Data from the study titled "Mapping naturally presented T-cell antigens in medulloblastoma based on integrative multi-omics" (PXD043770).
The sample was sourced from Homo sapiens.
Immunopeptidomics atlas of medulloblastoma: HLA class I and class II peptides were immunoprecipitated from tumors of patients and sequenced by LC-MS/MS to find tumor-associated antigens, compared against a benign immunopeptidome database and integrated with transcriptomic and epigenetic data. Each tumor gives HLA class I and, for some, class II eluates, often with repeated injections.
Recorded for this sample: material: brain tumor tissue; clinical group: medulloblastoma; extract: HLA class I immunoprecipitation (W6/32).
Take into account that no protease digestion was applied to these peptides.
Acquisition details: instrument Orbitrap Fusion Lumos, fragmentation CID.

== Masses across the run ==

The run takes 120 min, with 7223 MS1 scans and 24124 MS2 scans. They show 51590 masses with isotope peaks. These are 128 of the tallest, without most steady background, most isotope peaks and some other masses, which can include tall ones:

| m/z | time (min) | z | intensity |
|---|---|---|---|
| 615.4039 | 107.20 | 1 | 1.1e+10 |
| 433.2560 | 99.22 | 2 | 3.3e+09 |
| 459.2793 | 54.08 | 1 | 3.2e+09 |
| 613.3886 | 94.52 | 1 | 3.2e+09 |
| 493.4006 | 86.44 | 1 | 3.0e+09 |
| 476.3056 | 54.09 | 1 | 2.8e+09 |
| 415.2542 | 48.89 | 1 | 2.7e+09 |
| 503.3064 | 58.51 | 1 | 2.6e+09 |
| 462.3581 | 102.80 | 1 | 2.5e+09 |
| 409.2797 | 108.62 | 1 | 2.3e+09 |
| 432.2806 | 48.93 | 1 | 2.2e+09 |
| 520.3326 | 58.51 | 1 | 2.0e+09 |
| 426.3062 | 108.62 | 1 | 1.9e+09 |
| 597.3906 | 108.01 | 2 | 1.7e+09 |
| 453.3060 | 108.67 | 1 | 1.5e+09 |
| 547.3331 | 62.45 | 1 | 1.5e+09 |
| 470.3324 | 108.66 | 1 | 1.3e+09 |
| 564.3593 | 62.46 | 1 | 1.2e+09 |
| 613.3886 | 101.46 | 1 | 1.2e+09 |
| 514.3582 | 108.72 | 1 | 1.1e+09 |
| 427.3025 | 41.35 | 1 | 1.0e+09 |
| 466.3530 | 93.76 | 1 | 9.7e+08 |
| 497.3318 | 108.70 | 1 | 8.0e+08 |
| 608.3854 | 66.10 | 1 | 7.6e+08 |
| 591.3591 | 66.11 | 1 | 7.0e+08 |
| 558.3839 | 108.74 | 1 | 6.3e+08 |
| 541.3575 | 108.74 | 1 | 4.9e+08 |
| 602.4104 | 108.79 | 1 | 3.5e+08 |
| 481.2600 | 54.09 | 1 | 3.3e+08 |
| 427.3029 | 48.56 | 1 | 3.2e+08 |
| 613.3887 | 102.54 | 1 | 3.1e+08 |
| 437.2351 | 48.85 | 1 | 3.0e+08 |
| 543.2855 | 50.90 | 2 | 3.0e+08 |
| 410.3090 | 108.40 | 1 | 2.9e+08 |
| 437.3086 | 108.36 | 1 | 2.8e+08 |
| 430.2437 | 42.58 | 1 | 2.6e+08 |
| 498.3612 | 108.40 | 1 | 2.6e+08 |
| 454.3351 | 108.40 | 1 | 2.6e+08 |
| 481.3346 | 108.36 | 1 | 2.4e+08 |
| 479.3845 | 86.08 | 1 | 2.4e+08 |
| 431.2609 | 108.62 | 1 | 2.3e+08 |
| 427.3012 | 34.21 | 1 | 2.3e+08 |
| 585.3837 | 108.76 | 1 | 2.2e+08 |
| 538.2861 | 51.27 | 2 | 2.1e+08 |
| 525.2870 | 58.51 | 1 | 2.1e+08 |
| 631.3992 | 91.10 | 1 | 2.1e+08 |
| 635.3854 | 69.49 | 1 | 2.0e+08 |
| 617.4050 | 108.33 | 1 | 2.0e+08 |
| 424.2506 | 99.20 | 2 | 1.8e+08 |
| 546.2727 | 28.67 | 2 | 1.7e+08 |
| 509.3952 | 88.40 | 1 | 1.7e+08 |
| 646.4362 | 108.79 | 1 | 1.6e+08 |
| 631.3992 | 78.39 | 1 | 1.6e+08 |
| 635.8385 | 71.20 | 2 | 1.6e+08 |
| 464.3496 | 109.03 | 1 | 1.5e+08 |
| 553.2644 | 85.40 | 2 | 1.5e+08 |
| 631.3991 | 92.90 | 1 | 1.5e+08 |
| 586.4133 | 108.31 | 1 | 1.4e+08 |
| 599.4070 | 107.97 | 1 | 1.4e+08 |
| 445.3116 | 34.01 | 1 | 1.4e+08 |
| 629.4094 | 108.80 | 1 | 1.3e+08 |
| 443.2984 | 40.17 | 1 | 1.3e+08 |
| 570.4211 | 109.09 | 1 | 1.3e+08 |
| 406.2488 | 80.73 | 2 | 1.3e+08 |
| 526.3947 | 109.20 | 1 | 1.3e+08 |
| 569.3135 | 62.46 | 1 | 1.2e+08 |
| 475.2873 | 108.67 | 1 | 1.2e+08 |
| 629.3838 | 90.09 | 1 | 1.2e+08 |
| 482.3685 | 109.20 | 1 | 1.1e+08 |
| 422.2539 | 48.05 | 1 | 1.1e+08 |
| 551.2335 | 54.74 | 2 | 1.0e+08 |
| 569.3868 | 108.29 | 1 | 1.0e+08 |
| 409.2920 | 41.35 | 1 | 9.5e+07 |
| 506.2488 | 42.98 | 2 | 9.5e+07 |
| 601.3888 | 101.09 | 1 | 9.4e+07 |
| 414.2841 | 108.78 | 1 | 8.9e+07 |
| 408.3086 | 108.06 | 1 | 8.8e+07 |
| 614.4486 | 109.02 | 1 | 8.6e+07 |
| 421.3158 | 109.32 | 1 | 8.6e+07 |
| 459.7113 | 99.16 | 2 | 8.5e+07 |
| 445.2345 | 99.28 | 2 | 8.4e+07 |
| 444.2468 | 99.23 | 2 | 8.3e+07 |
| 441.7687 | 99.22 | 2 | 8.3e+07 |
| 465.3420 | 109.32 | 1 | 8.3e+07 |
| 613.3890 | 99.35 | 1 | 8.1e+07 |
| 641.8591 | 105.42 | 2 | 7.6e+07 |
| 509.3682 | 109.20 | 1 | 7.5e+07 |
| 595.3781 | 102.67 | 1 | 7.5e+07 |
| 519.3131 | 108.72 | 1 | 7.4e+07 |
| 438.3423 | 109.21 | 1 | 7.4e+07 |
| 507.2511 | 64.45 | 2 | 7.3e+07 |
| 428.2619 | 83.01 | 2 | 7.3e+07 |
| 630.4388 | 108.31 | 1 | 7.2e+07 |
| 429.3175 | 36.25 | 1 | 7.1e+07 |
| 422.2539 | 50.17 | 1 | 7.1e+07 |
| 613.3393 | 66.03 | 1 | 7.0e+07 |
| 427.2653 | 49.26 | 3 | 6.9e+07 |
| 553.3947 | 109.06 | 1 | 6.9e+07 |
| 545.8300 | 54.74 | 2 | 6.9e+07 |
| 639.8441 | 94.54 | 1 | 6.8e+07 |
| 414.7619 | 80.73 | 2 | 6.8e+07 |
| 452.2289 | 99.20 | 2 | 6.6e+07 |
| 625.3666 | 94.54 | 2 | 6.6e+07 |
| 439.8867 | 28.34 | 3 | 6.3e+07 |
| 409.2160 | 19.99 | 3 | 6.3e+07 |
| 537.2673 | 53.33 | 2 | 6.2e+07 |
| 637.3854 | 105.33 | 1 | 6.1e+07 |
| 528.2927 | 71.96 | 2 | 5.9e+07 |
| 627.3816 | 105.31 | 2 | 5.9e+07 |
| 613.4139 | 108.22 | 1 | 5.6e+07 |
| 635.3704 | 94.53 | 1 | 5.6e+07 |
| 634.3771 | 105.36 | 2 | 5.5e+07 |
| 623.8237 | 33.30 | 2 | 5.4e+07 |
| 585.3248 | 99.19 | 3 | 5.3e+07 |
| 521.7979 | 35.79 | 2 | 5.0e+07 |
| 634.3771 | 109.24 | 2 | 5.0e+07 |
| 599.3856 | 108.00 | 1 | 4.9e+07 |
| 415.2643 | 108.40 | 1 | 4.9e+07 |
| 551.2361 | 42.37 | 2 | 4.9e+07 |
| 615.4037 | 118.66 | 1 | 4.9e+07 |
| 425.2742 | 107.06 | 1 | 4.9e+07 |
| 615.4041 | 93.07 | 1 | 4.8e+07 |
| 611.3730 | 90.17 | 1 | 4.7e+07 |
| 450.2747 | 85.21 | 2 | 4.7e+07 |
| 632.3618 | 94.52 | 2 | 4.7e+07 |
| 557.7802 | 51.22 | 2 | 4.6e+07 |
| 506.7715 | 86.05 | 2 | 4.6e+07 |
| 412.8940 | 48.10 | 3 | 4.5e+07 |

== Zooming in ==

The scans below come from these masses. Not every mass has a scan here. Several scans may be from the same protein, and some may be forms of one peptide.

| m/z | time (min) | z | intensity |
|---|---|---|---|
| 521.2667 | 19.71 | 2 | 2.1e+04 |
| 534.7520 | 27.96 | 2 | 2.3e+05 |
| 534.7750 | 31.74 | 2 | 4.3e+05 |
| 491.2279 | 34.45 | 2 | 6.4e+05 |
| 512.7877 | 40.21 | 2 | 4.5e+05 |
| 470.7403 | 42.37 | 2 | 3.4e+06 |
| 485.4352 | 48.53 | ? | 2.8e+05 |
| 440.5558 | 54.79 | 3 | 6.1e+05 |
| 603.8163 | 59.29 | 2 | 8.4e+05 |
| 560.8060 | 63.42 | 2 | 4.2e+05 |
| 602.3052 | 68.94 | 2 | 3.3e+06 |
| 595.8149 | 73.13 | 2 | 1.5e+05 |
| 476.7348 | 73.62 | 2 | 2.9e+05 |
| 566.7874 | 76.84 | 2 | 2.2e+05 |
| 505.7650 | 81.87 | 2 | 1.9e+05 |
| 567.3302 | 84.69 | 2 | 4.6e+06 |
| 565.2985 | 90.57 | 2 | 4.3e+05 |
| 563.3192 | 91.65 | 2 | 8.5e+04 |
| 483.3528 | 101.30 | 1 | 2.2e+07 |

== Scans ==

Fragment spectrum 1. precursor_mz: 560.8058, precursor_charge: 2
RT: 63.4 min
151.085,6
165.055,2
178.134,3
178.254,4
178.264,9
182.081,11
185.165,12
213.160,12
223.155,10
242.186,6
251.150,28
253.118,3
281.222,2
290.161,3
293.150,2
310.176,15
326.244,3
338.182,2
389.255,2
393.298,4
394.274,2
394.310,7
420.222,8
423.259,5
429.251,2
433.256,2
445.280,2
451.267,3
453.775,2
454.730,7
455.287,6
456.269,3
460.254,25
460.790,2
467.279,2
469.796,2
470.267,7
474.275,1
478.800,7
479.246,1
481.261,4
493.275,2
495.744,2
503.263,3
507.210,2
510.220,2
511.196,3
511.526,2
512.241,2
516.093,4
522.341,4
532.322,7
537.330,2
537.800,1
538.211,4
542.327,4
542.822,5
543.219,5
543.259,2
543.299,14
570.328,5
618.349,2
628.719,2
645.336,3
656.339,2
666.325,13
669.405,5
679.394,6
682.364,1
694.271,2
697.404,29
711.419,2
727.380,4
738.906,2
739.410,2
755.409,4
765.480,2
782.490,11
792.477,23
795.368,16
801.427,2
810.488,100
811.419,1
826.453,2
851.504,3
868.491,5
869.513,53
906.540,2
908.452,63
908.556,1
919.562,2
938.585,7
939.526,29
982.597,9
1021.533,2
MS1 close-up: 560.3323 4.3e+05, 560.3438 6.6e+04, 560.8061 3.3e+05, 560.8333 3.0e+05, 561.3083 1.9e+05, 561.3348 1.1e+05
Candidate sequences:
* VLLEYHIAY (high)
Protein: RNA-binding protein FXR1 (FXR1, P51114)
Identified fragments:
- y1, 182.081
- y2, 253.118
- y4, 503.263
- y5, 666.325
- y6, 795.368
- y7, 908.452
- y7²⁺, 454.730
- y8, 1021.533
- b2, 213.160
- b3, 326.244
- b4, 455.287
- b5, 618.349
- b6, 755.409
- b7, 868.491
- b8, 939.526
- b8²⁺, 470.267
- a2, 185.165
- LEYH internal, 543.259

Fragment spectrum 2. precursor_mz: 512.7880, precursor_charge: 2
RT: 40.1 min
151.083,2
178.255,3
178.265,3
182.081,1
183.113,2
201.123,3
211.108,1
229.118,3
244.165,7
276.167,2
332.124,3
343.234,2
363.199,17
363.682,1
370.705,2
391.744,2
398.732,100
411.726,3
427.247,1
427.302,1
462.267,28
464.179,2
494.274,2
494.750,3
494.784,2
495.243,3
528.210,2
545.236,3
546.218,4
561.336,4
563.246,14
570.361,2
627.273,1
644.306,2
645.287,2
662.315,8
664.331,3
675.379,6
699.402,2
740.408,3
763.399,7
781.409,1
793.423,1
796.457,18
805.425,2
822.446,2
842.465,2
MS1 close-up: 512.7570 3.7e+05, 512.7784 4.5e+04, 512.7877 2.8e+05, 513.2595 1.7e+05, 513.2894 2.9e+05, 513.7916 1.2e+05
Candidate sequences:
* EVPEGGLVPK (fairly high)
Protein: SEC14-like protein 1 (SEC14L1, Q92503)
Identified fragments:
- y2, 244.165
- y3, 343.234
- y6, 570.361
- y7, 699.402
- y8, 796.457
- y8²⁺, 398.732
- b2, 229.118
- b8, 781.409
- b2-H2O, 211.108
- b7-H2O, 664.331
- b8-H2O, 763.399
- a2, 201.123
Probably mixed in: DSFNVVSTR, charge 2, m/z 512.76; its peaks: y2 276.167, y3 363.199, y4 462.267, b4 464.179, y5 561.336, b5 563.246, b6 662.315, y6 675.379, y7 822.446

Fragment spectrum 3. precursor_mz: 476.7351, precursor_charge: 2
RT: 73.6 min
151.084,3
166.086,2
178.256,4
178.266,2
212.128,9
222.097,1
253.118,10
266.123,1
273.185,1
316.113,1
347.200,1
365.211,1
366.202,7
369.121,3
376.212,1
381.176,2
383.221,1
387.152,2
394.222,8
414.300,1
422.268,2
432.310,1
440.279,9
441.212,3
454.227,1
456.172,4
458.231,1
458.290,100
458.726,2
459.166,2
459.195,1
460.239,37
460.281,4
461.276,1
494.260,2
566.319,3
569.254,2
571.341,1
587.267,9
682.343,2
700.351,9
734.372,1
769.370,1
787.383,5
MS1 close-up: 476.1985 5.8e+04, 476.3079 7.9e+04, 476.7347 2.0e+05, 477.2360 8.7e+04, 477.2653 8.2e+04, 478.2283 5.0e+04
Candidate sequences:
* AEDASLLSF (high)
Protein: Apolipoprotein C-III (APOC3, P02656)
Identified fragments:
- y1, 166.086
- y2, 253.118
- y3, 366.202
- y5, 566.319
- b3, 316.113
- b4, 387.152
- b6, 587.267
- b7, 700.351
- b8, 787.383
- y4-H2O, 461.276
- y7-H2O, 734.372
- b5-H2O, 456.172
- b6-H2O, 569.254
- b7-H2O, 682.343
- b8-H2O, 769.370

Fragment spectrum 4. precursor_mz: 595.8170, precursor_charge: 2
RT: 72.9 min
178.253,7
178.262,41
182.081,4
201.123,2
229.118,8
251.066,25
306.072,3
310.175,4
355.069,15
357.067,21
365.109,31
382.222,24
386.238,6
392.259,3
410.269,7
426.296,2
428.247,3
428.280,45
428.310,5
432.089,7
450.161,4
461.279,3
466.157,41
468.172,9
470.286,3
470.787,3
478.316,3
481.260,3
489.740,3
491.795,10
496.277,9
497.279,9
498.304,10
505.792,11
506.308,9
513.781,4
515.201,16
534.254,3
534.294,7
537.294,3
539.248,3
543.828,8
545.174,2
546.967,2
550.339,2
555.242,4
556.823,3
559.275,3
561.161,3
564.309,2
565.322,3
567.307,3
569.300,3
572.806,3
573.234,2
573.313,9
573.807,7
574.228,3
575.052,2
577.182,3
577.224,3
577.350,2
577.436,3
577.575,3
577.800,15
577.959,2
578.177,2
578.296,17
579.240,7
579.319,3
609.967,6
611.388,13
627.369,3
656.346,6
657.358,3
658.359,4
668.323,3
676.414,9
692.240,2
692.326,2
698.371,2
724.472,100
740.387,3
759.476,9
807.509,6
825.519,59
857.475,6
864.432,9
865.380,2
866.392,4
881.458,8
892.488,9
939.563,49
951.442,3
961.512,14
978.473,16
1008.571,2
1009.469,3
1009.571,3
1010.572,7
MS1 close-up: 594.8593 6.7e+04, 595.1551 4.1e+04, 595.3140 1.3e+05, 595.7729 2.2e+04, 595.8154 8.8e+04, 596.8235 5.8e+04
Candidate sequences:
* VILNM[+15.9949]FFKY (fairly high)
Protein: Serine/threonine-protein phosphatase 6 regulatory subunit 3 (PPP6R3, Q5H9R7)
Identified fragments:
- y1, 182.081
- y2, 310.175
- y7, 978.473
- y7²⁺, 489.740
- b7, 881.458
- b7-NH3, 864.432
- b8-H2O²⁺, 496.277

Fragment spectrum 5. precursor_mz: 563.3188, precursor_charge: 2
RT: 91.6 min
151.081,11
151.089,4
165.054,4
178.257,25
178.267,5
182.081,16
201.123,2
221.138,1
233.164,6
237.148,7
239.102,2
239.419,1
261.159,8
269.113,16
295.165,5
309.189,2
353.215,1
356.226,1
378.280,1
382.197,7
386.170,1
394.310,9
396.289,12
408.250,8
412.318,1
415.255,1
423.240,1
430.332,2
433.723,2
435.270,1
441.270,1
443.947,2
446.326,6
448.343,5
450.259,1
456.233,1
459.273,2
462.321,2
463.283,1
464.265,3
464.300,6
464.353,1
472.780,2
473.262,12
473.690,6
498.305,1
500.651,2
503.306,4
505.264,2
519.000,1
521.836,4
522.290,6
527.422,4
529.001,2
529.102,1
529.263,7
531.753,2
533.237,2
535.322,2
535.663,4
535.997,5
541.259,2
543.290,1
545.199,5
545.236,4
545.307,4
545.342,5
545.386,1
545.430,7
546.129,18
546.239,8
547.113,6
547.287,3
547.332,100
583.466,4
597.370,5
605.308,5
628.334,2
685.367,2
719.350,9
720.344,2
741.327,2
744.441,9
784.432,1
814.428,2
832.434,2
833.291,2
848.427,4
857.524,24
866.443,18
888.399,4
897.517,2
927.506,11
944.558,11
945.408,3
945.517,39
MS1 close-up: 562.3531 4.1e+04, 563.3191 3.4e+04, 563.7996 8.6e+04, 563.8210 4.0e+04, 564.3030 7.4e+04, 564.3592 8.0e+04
Candidate sequences:
* DLLRVFLSY (high)
Protein: DmX-like protein 2 (DMXL2, Q8TDJ6)
Identified fragments:
- y1, 182.081
- y2, 269.113
- y3, 382.197
- y4, 529.263
- y5, 628.334
- y6, 784.432
- y7, 897.517
- b4, 498.305
- b5, 597.370
- b6, 744.441
- b7, 857.524
- b8, 944.558
- b8²⁺, 472.780
- b8-NH3²⁺, 464.265
- a2, 201.123

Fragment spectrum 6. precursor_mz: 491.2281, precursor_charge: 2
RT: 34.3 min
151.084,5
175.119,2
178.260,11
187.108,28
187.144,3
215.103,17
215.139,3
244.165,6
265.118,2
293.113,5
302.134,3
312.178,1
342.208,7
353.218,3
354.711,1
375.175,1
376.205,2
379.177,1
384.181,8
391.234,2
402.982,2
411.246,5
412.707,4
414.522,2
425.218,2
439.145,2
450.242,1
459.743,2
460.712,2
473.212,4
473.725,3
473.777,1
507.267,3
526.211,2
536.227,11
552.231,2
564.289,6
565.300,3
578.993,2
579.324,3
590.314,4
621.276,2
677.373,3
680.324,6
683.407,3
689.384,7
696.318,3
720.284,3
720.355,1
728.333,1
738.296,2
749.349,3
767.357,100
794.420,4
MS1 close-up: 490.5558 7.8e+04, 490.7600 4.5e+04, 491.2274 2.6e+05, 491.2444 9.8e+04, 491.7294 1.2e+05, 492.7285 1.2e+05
Candidate sequences:
* DVSDSSFPK (high)
Protein: AT-rich interactive domain-containing protein 1B (ARID1B, Q8NFD5)
Identified fragments:
- y2, 244.165
- y3, 391.234
- y5, 565.300
- y6, 680.324
- y7, 767.357
- y7²⁺, 384.181
- b2, 215.103
- b3, 302.134
- b7, 738.296
- y7-H2O, 749.349
- y7-H2O²⁺, 375.175
- b7-H2O, 720.284
- a2, 187.108

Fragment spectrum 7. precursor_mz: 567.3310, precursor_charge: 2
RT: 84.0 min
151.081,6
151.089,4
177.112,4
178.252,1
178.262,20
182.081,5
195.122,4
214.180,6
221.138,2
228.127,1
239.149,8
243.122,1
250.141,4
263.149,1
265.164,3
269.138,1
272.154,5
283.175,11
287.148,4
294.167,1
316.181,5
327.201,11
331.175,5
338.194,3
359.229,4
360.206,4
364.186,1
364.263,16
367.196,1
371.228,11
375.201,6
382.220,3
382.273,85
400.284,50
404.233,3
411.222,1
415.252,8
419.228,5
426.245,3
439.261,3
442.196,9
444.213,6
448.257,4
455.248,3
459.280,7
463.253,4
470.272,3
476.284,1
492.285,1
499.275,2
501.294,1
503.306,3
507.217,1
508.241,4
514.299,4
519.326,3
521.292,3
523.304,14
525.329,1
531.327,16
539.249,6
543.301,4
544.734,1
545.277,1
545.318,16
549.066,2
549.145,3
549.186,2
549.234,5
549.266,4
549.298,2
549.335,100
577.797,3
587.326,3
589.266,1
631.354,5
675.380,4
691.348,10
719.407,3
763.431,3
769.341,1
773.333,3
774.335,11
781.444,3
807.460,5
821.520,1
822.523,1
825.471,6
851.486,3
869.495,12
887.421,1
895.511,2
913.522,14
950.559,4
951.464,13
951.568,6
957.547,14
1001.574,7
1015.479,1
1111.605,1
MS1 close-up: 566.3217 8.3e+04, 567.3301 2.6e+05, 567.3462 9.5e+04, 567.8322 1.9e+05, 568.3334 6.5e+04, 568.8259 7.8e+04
Candidate sequences: no peptide assigned

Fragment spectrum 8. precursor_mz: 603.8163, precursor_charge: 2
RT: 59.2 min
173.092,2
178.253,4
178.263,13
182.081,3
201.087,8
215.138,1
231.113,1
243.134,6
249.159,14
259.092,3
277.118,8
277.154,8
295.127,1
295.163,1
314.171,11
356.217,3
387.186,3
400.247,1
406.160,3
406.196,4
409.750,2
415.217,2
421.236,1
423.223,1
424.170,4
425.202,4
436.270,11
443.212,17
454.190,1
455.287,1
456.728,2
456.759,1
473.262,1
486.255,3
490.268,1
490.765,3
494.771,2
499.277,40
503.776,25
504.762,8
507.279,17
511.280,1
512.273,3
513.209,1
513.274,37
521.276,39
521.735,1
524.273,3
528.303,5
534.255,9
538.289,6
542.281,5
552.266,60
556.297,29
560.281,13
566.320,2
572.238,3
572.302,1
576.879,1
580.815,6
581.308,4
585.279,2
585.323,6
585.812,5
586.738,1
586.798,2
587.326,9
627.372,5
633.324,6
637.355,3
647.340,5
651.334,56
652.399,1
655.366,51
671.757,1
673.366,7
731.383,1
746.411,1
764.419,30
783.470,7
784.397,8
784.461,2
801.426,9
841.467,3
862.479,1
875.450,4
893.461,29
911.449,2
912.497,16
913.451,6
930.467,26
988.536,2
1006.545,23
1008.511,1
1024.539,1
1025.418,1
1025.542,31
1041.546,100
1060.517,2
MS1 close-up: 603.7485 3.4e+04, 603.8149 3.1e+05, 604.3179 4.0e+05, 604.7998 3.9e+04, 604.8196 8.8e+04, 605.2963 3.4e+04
Candidate sequences:
* AEIEIVKEEF (high)
Protein: Nesprin-2 (SYNE2, Q8WXH0)
Identified fragments:
- y2, 295.127
- y3, 424.170
- y4, 552.266
- y5, 651.334
- y6, 764.419
- y7, 893.461
- y8, 1006.545
- y8²⁺, 503.776
- b2, 201.087
- b3, 314.171
- b4, 443.212
- b5, 556.297
- b6, 655.366
- b8, 912.497
- b8²⁺, 456.759
- b9, 1041.546
- b9²⁺, 521.276
- y2-H2O, 277.118
- y3-H2O, 406.160
- y4-H2O, 534.255
- y5-H2O, 633.324
- y6-H2O, 746.411
- y7-H2O, 875.450
- y8-H2O, 988.536
- y8-H2O²⁺, 494.771
- b4-H2O, 425.202
- b5-H2O, 538.289
- b6-H2O, 637.355
- b9-H2O²⁺, 512.273
- a2, 173.092
- a4, 415.217
- a5, 528.303
- a6, 627.372
- EI-CO internal, 215.138
- EI internal, 243.134
- EE internal, 259.092
- IEI internal, 356.217
- KEE internal, 387.186
- IEIV internal, 455.287
- VKEE internal, 486.255
Probably mixed in: YLEQLHQLY, charge 2, m/z 603.81; its peaks: y1 182.081, b2 277.154, y2 295.163, b3 406.196, y3 423.223, y4 560.281, b5 647.340, y5 673.366, b6 784.397, y6 801.426, y7 930.467, b8 1025.542

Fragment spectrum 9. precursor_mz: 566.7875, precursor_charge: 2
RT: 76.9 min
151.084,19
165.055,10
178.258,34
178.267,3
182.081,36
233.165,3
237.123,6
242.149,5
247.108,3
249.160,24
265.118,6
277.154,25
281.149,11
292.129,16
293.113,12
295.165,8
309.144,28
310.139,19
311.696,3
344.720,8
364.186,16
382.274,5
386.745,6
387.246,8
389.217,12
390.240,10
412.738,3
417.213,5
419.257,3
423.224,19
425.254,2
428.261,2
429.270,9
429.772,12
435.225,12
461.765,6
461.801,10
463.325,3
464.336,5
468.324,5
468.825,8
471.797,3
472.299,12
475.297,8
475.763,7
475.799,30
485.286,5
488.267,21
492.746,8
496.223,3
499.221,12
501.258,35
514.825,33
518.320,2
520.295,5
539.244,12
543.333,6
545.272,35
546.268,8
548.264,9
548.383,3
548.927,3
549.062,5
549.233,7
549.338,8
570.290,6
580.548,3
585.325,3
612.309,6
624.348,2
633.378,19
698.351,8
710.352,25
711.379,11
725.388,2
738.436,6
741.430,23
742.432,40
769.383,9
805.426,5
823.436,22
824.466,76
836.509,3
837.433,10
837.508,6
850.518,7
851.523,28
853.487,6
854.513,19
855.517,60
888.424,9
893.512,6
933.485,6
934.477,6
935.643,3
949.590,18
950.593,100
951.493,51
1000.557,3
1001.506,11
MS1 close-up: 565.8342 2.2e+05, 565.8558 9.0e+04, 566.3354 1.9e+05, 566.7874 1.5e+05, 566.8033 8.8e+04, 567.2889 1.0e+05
Candidate sequences:
* TYVAQFLQY (high)
Protein: Nesprin-2 (SYNE2, Q8WXH0)
Identified fragments:
- y1, 182.081
- y2, 310.139
- y3, 423.224
- y4, 570.290
- y5, 698.351
- y6, 769.383
- b2, 265.118
- b3, 364.186
- b4, 435.225
- b6, 710.352
- b7, 823.436
- b8, 951.493
- y2-H2O, 292.129
- y2-NH3, 293.113
- b2-H2O, 247.108
- b4-H2O, 417.213
- b5-H2O, 545.272
- b7-H2O, 805.426
- b8-H2O, 933.485
- b8-NH3, 934.477
- a2, 237.123
- QFL internal, 389.217
Probably mixed in: YLLPHILVY, charge 2, m/z 565.83; its peaks: b2 277.154, y2 281.149, b3 390.240, b5 624.348, y6 741.430, b7 850.518, y7 854.513, b8 949.590

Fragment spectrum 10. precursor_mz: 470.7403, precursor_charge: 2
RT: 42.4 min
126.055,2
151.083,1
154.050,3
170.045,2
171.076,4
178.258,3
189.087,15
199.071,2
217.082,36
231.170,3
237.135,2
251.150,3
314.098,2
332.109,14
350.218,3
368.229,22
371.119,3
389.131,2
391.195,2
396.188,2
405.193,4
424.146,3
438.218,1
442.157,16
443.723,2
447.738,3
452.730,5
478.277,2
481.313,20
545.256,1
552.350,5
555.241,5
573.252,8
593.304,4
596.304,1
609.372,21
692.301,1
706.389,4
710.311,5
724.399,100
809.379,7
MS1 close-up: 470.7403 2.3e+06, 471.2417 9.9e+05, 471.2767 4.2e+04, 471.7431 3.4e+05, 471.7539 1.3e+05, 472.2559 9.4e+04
Candidate sequences:
* SEDGAIHVI (high)
Protein: SEC14-like protein 1 (SEC14L1, Q92503)
Identified fragments:
- y2, 231.170
- y3, 368.229
- y4, 481.313
- y5, 552.350
- y6, 609.372
- y7, 724.399
- b2, 217.082
- b3, 332.109
- b4, 389.131
- b6, 573.252
- b7, 710.311
- b8, 809.379
- b8²⁺, 405.193
- y3-H2O, 350.218
- y7-H2O, 706.389
- b2-H2O, 199.071
- b3-H2O, 314.098
- b4-H2O, 371.119
- b5-H2O, 442.157
- b6-H2O, 555.241
- b7-H2O, 692.301
- b8-H2O²⁺, 396.188
- a2, 189.087
- a6, 545.256
- HV internal, 237.135
- IH internal, 251.150

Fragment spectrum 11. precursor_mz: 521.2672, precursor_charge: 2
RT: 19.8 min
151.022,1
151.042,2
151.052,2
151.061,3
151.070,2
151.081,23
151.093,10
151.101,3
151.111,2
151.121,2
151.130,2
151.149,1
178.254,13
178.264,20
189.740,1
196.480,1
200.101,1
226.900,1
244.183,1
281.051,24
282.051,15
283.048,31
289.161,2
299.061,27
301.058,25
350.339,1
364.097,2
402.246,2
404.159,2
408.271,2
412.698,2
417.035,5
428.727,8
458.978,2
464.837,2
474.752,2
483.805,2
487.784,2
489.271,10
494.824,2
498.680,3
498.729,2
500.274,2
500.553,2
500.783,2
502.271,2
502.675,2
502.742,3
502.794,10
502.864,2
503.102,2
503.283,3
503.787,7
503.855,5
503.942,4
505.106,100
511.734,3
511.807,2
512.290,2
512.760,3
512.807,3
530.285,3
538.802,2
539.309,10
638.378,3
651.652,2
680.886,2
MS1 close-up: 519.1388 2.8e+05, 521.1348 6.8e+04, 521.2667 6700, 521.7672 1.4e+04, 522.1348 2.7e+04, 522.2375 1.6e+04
Candidate sequences:
* NAAM[+15.9949]VHINR (fairly high)
Protein: Reticulon-3 (RTN3, O95197)
Identified fragments:
- y2, 289.161
- y3, 402.246
- y4, 539.309
- y5, 638.378
- y7²⁺, 428.727
- b4, 404.159
- prec-CH4SO²⁺, 489.271
- prec-NH3²⁺, 512.760

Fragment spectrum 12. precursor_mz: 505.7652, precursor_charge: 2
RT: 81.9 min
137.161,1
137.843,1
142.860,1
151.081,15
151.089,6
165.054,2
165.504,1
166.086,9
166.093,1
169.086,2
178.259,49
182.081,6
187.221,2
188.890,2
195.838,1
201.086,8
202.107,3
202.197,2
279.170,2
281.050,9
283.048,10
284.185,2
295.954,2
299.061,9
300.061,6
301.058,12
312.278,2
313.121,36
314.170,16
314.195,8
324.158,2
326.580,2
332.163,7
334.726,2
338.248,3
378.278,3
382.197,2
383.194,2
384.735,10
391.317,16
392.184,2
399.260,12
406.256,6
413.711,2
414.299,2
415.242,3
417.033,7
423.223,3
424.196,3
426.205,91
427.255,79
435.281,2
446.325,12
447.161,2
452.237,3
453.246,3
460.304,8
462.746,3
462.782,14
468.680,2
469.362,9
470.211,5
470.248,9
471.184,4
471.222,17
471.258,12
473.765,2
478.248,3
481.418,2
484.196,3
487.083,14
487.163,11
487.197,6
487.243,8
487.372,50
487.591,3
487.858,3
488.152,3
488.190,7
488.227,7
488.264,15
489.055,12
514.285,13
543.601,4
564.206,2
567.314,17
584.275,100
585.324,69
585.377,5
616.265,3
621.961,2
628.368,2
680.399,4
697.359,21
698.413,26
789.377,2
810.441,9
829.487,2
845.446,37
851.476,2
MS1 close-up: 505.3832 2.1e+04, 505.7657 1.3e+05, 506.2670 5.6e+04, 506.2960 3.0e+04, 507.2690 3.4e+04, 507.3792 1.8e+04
Candidate sequences:
* AEIISALM[+15.9949]F (high)
Protein: Protein kinase C eta type (PRKCH, P24723)
Identified fragments:
- y1, 166.086
- y2, 313.121
- y3, 426.205
- y5, 584.275
- y6, 697.359
- y7, 810.441
- b2, 201.086
- b3, 314.170
- b4, 427.255
- b5, 514.285
- b6, 585.324
- b7, 698.413
- b8, 845.446
- b6-H2O, 567.314
- b7-H2O, 680.399
- a4, 399.260
- prec-CH4SO²⁺, 473.765
- ALM[+15.9949] internal, 332.163

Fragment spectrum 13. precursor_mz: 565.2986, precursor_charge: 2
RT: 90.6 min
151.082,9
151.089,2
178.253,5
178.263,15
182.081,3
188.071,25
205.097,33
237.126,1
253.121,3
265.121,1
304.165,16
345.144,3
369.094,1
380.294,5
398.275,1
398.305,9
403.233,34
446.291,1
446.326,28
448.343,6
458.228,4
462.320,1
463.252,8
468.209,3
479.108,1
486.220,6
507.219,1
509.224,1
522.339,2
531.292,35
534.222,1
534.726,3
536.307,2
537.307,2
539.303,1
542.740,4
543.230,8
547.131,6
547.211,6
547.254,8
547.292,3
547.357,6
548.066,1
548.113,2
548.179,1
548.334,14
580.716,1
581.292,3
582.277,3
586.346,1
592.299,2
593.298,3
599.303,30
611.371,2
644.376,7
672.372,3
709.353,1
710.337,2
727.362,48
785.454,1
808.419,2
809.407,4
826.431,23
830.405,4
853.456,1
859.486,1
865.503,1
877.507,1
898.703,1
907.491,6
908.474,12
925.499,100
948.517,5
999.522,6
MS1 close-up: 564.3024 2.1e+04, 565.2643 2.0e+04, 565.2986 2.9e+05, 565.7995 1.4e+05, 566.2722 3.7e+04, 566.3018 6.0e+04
Candidate sequences:
* EENLLQVVW (high)
Protein: Exocyst complex component 1 (EXOC1, Q9NV70)
Identified fragments:
- y1, 205.097
- y2, 304.165
- y3, 403.233
- y4, 531.292
- y5, 644.376
- b4, 486.220
- b5, 599.303
- b6, 727.362
- b7, 826.431
- b8, 925.499
- b4-H2O, 468.209
- b5-H2O, 581.292
- b5-NH3, 582.277
- b6-H2O, 709.353
- b6-NH3, 710.337
- b7-H2O, 808.419
- b7-NH3, 809.407
- b8-H2O, 907.491
- b8-NH3, 908.474
- a3, 345.144
Probably mixed in: SVLPFQIYY, charge 2, m/z 565.30; its peaks: y1 182.081, y3 458.228, b6 672.372, b7 785.454, y6 830.405, b8 948.517

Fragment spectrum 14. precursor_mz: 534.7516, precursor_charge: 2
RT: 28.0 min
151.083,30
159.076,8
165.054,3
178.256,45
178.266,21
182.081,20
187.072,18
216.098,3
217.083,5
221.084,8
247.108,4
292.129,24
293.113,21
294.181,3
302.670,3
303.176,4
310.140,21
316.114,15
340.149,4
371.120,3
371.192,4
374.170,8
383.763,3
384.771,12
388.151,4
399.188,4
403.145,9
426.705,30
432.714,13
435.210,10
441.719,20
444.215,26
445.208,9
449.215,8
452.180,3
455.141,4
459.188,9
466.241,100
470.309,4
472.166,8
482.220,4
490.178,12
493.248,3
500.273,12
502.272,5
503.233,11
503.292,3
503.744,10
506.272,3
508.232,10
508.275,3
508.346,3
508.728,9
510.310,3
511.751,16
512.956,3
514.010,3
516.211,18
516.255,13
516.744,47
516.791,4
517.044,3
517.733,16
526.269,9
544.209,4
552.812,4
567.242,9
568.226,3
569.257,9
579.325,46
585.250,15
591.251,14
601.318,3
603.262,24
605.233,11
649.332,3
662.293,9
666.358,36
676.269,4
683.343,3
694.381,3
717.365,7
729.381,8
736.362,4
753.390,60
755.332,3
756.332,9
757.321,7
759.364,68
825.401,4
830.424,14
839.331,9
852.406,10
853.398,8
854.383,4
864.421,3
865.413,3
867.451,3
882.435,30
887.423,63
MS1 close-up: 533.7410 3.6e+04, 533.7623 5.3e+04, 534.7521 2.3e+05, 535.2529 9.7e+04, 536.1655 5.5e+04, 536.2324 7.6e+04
Candidate sequences:
* GEESSIRQY (high)
Protein: NADPH--cytochrome P450 reductase (POR, P16435)
Identified fragments:
- y1, 182.081
- y2, 310.140
- y3, 466.241
- y4, 579.325
- y5, 666.358
- y6, 753.390
- y7, 882.435
- y7²⁺, 441.719
- b2, 187.072
- b3, 316.114
- b4, 403.145
- b5, 490.178
- b6, 603.262
- b7, 759.364
- b8, 887.423
- b8²⁺, 444.215
- y2-H2O, 292.129
- y2-NH3, 293.113
- y3-NH3, 449.215
- y5-NH3, 649.332
- y6-NH3, 736.362
- y7-H2O, 864.421
- y7-NH3, 865.413
- y7-H2O²⁺, 432.714
- b5-H2O, 472.166
- b6-H2O, 585.250
- b8-H2O²⁺, 435.210
- a2, 159.076
- ES internal, 217.083

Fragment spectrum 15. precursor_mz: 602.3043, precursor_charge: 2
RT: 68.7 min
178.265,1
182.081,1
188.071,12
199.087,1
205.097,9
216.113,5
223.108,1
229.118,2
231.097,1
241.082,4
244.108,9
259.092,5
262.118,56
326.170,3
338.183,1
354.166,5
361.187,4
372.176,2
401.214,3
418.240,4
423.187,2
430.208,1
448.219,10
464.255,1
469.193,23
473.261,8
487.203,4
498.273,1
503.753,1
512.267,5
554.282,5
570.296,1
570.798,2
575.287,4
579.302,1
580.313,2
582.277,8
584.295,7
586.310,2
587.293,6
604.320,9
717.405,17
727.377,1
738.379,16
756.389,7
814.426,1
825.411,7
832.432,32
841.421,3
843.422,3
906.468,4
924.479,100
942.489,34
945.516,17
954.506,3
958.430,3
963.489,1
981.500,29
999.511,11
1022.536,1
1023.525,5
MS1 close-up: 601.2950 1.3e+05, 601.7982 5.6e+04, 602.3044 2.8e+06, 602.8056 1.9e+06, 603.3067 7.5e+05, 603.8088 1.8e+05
Candidate sequences:
* EEIDLRSVGW (high)
Protein: Protein unc-93 homolog B1 (UNC93B1, Q9H1C4)
Identified fragments:
- y1, 205.097
- y2, 262.118
- y3, 361.187
- y4, 448.219
- y5, 604.320
- y6, 717.405
- y7, 832.432
- y8, 945.516
- y8²⁺, 473.261
- b2, 259.092
- b3, 372.176
- b4, 487.203
- b6, 756.389
- b7, 843.422
- b8, 942.489
- b9, 999.511
- y2-H2O, 244.108
- y4-H2O, 430.208
- y5-H2O, 586.310
- y5-NH3, 587.293
- y7-H2O, 814.426
- y8-H2O²⁺, 464.255
- b2-H2O, 241.082
- b3-H2O, 354.166
- b4-H2O, 469.193
- b5-H2O, 582.277
- b6-H2O, 738.379
- b7-H2O, 825.411
- b8-H2O, 924.479
- b9-H2O, 981.500
- a2, 231.097
- ID internal, 229.118
Probably mixed in: SYINFELRY, charge 2, m/z 602.80; its peaks: y1 182.081, y2 338.183, y4 580.313, y5 727.377, y6 841.421, y7 954.506, b8 1023.525

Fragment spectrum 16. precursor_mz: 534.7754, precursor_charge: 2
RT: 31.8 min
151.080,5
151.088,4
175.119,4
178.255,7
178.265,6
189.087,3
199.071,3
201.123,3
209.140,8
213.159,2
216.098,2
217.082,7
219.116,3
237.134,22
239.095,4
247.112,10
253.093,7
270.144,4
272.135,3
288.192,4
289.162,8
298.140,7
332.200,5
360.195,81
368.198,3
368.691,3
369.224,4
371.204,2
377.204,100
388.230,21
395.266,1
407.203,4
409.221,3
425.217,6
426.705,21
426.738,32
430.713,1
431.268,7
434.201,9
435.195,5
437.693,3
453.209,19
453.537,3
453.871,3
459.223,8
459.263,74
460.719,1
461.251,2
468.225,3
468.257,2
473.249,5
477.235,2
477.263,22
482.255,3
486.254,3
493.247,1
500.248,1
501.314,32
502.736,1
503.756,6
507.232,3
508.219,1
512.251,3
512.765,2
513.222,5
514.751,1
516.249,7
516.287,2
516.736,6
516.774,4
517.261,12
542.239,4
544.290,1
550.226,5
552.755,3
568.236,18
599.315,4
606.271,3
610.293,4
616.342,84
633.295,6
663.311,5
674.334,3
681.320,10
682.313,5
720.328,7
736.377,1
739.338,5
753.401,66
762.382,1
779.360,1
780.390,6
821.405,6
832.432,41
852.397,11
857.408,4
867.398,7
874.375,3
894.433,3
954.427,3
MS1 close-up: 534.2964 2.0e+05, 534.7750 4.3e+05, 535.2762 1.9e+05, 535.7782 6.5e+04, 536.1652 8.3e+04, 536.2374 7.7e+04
Candidate sequences:
* SIDHEVVNR (medium)
Identified fragments:
- y1, 175.119
- y2, 289.162
- y3, 388.230
- y5, 616.342
- y6, 753.401
- y6²⁺, 377.204
- b2, 201.123
- b4, 453.209
- b6, 681.320
- b7, 780.390
- b8, 894.433
- y2-NH3, 272.135
- y3-NH3, 371.204
- y5-NH3, 599.315
- y6-NH3, 736.377
- y6-H2O²⁺, 368.198
- y6-NH3²⁺, 368.691
- y8-H2O²⁺, 482.255
- b3-H2O, 298.140
- b4-H2O, 435.195
- b6-H2O, 663.311
- b7-H2O, 762.382
- a4, 425.217

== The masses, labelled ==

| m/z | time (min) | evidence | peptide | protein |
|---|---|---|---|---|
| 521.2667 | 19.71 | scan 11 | NAAM[+15.9949]VHINR | RTN3 |
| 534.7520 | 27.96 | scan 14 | GEESSIRQY | POR |
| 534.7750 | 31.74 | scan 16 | SIDHEVVNR (uncertain) | - |
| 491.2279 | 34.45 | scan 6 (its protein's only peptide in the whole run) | DVSDSSFPK | ARID1B (rests on one peptide) |
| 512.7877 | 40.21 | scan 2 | EVPEGGLVPK | SEC14L1 |
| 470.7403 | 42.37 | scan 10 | SEDGAIHVI | SEC14L1 |
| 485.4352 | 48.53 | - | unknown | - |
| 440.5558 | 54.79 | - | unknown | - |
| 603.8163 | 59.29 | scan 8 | AEIEIVKEEF | SYNE2 |
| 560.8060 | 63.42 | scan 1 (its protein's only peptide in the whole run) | VLLEYHIAY | FXR1 (rests on one peptide) |
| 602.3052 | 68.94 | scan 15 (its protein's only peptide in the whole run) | EEIDLRSVGW | UNC93B1 (rests on one peptide) |
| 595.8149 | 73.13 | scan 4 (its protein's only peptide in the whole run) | VILNM[+15.9949]FFKY | PPP6R3 (rests on one peptide) |
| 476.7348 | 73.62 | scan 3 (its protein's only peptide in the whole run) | AEDASLLSF | APOC3 (rests on one peptide) |
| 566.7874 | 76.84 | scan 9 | TYVAQFLQY | SYNE2 |
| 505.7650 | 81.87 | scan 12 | AEIISALM[+15.9949]F | PRKCH |
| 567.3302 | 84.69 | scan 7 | probably an ethoxylated polymer, one of a series with steps of C2H4O | - |
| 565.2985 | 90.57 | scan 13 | EENLLQVVW | EXOC1 |
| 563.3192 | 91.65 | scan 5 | DLLRVFLSY | DMXL2 |
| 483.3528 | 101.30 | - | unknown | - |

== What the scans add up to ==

- Scans 2 and 10: 2 peptides of SEC14-like protein 1 (SEC14L1, Q92503). These scans cover residues 47-55 and 494-503 of its 715 residues.
- Scans 8 and 9: 2 peptides of Nesprin-2 (SYNE2, Q8WXH0). These scans cover residues 276-284 and 1575-1584 of its 6885 residues.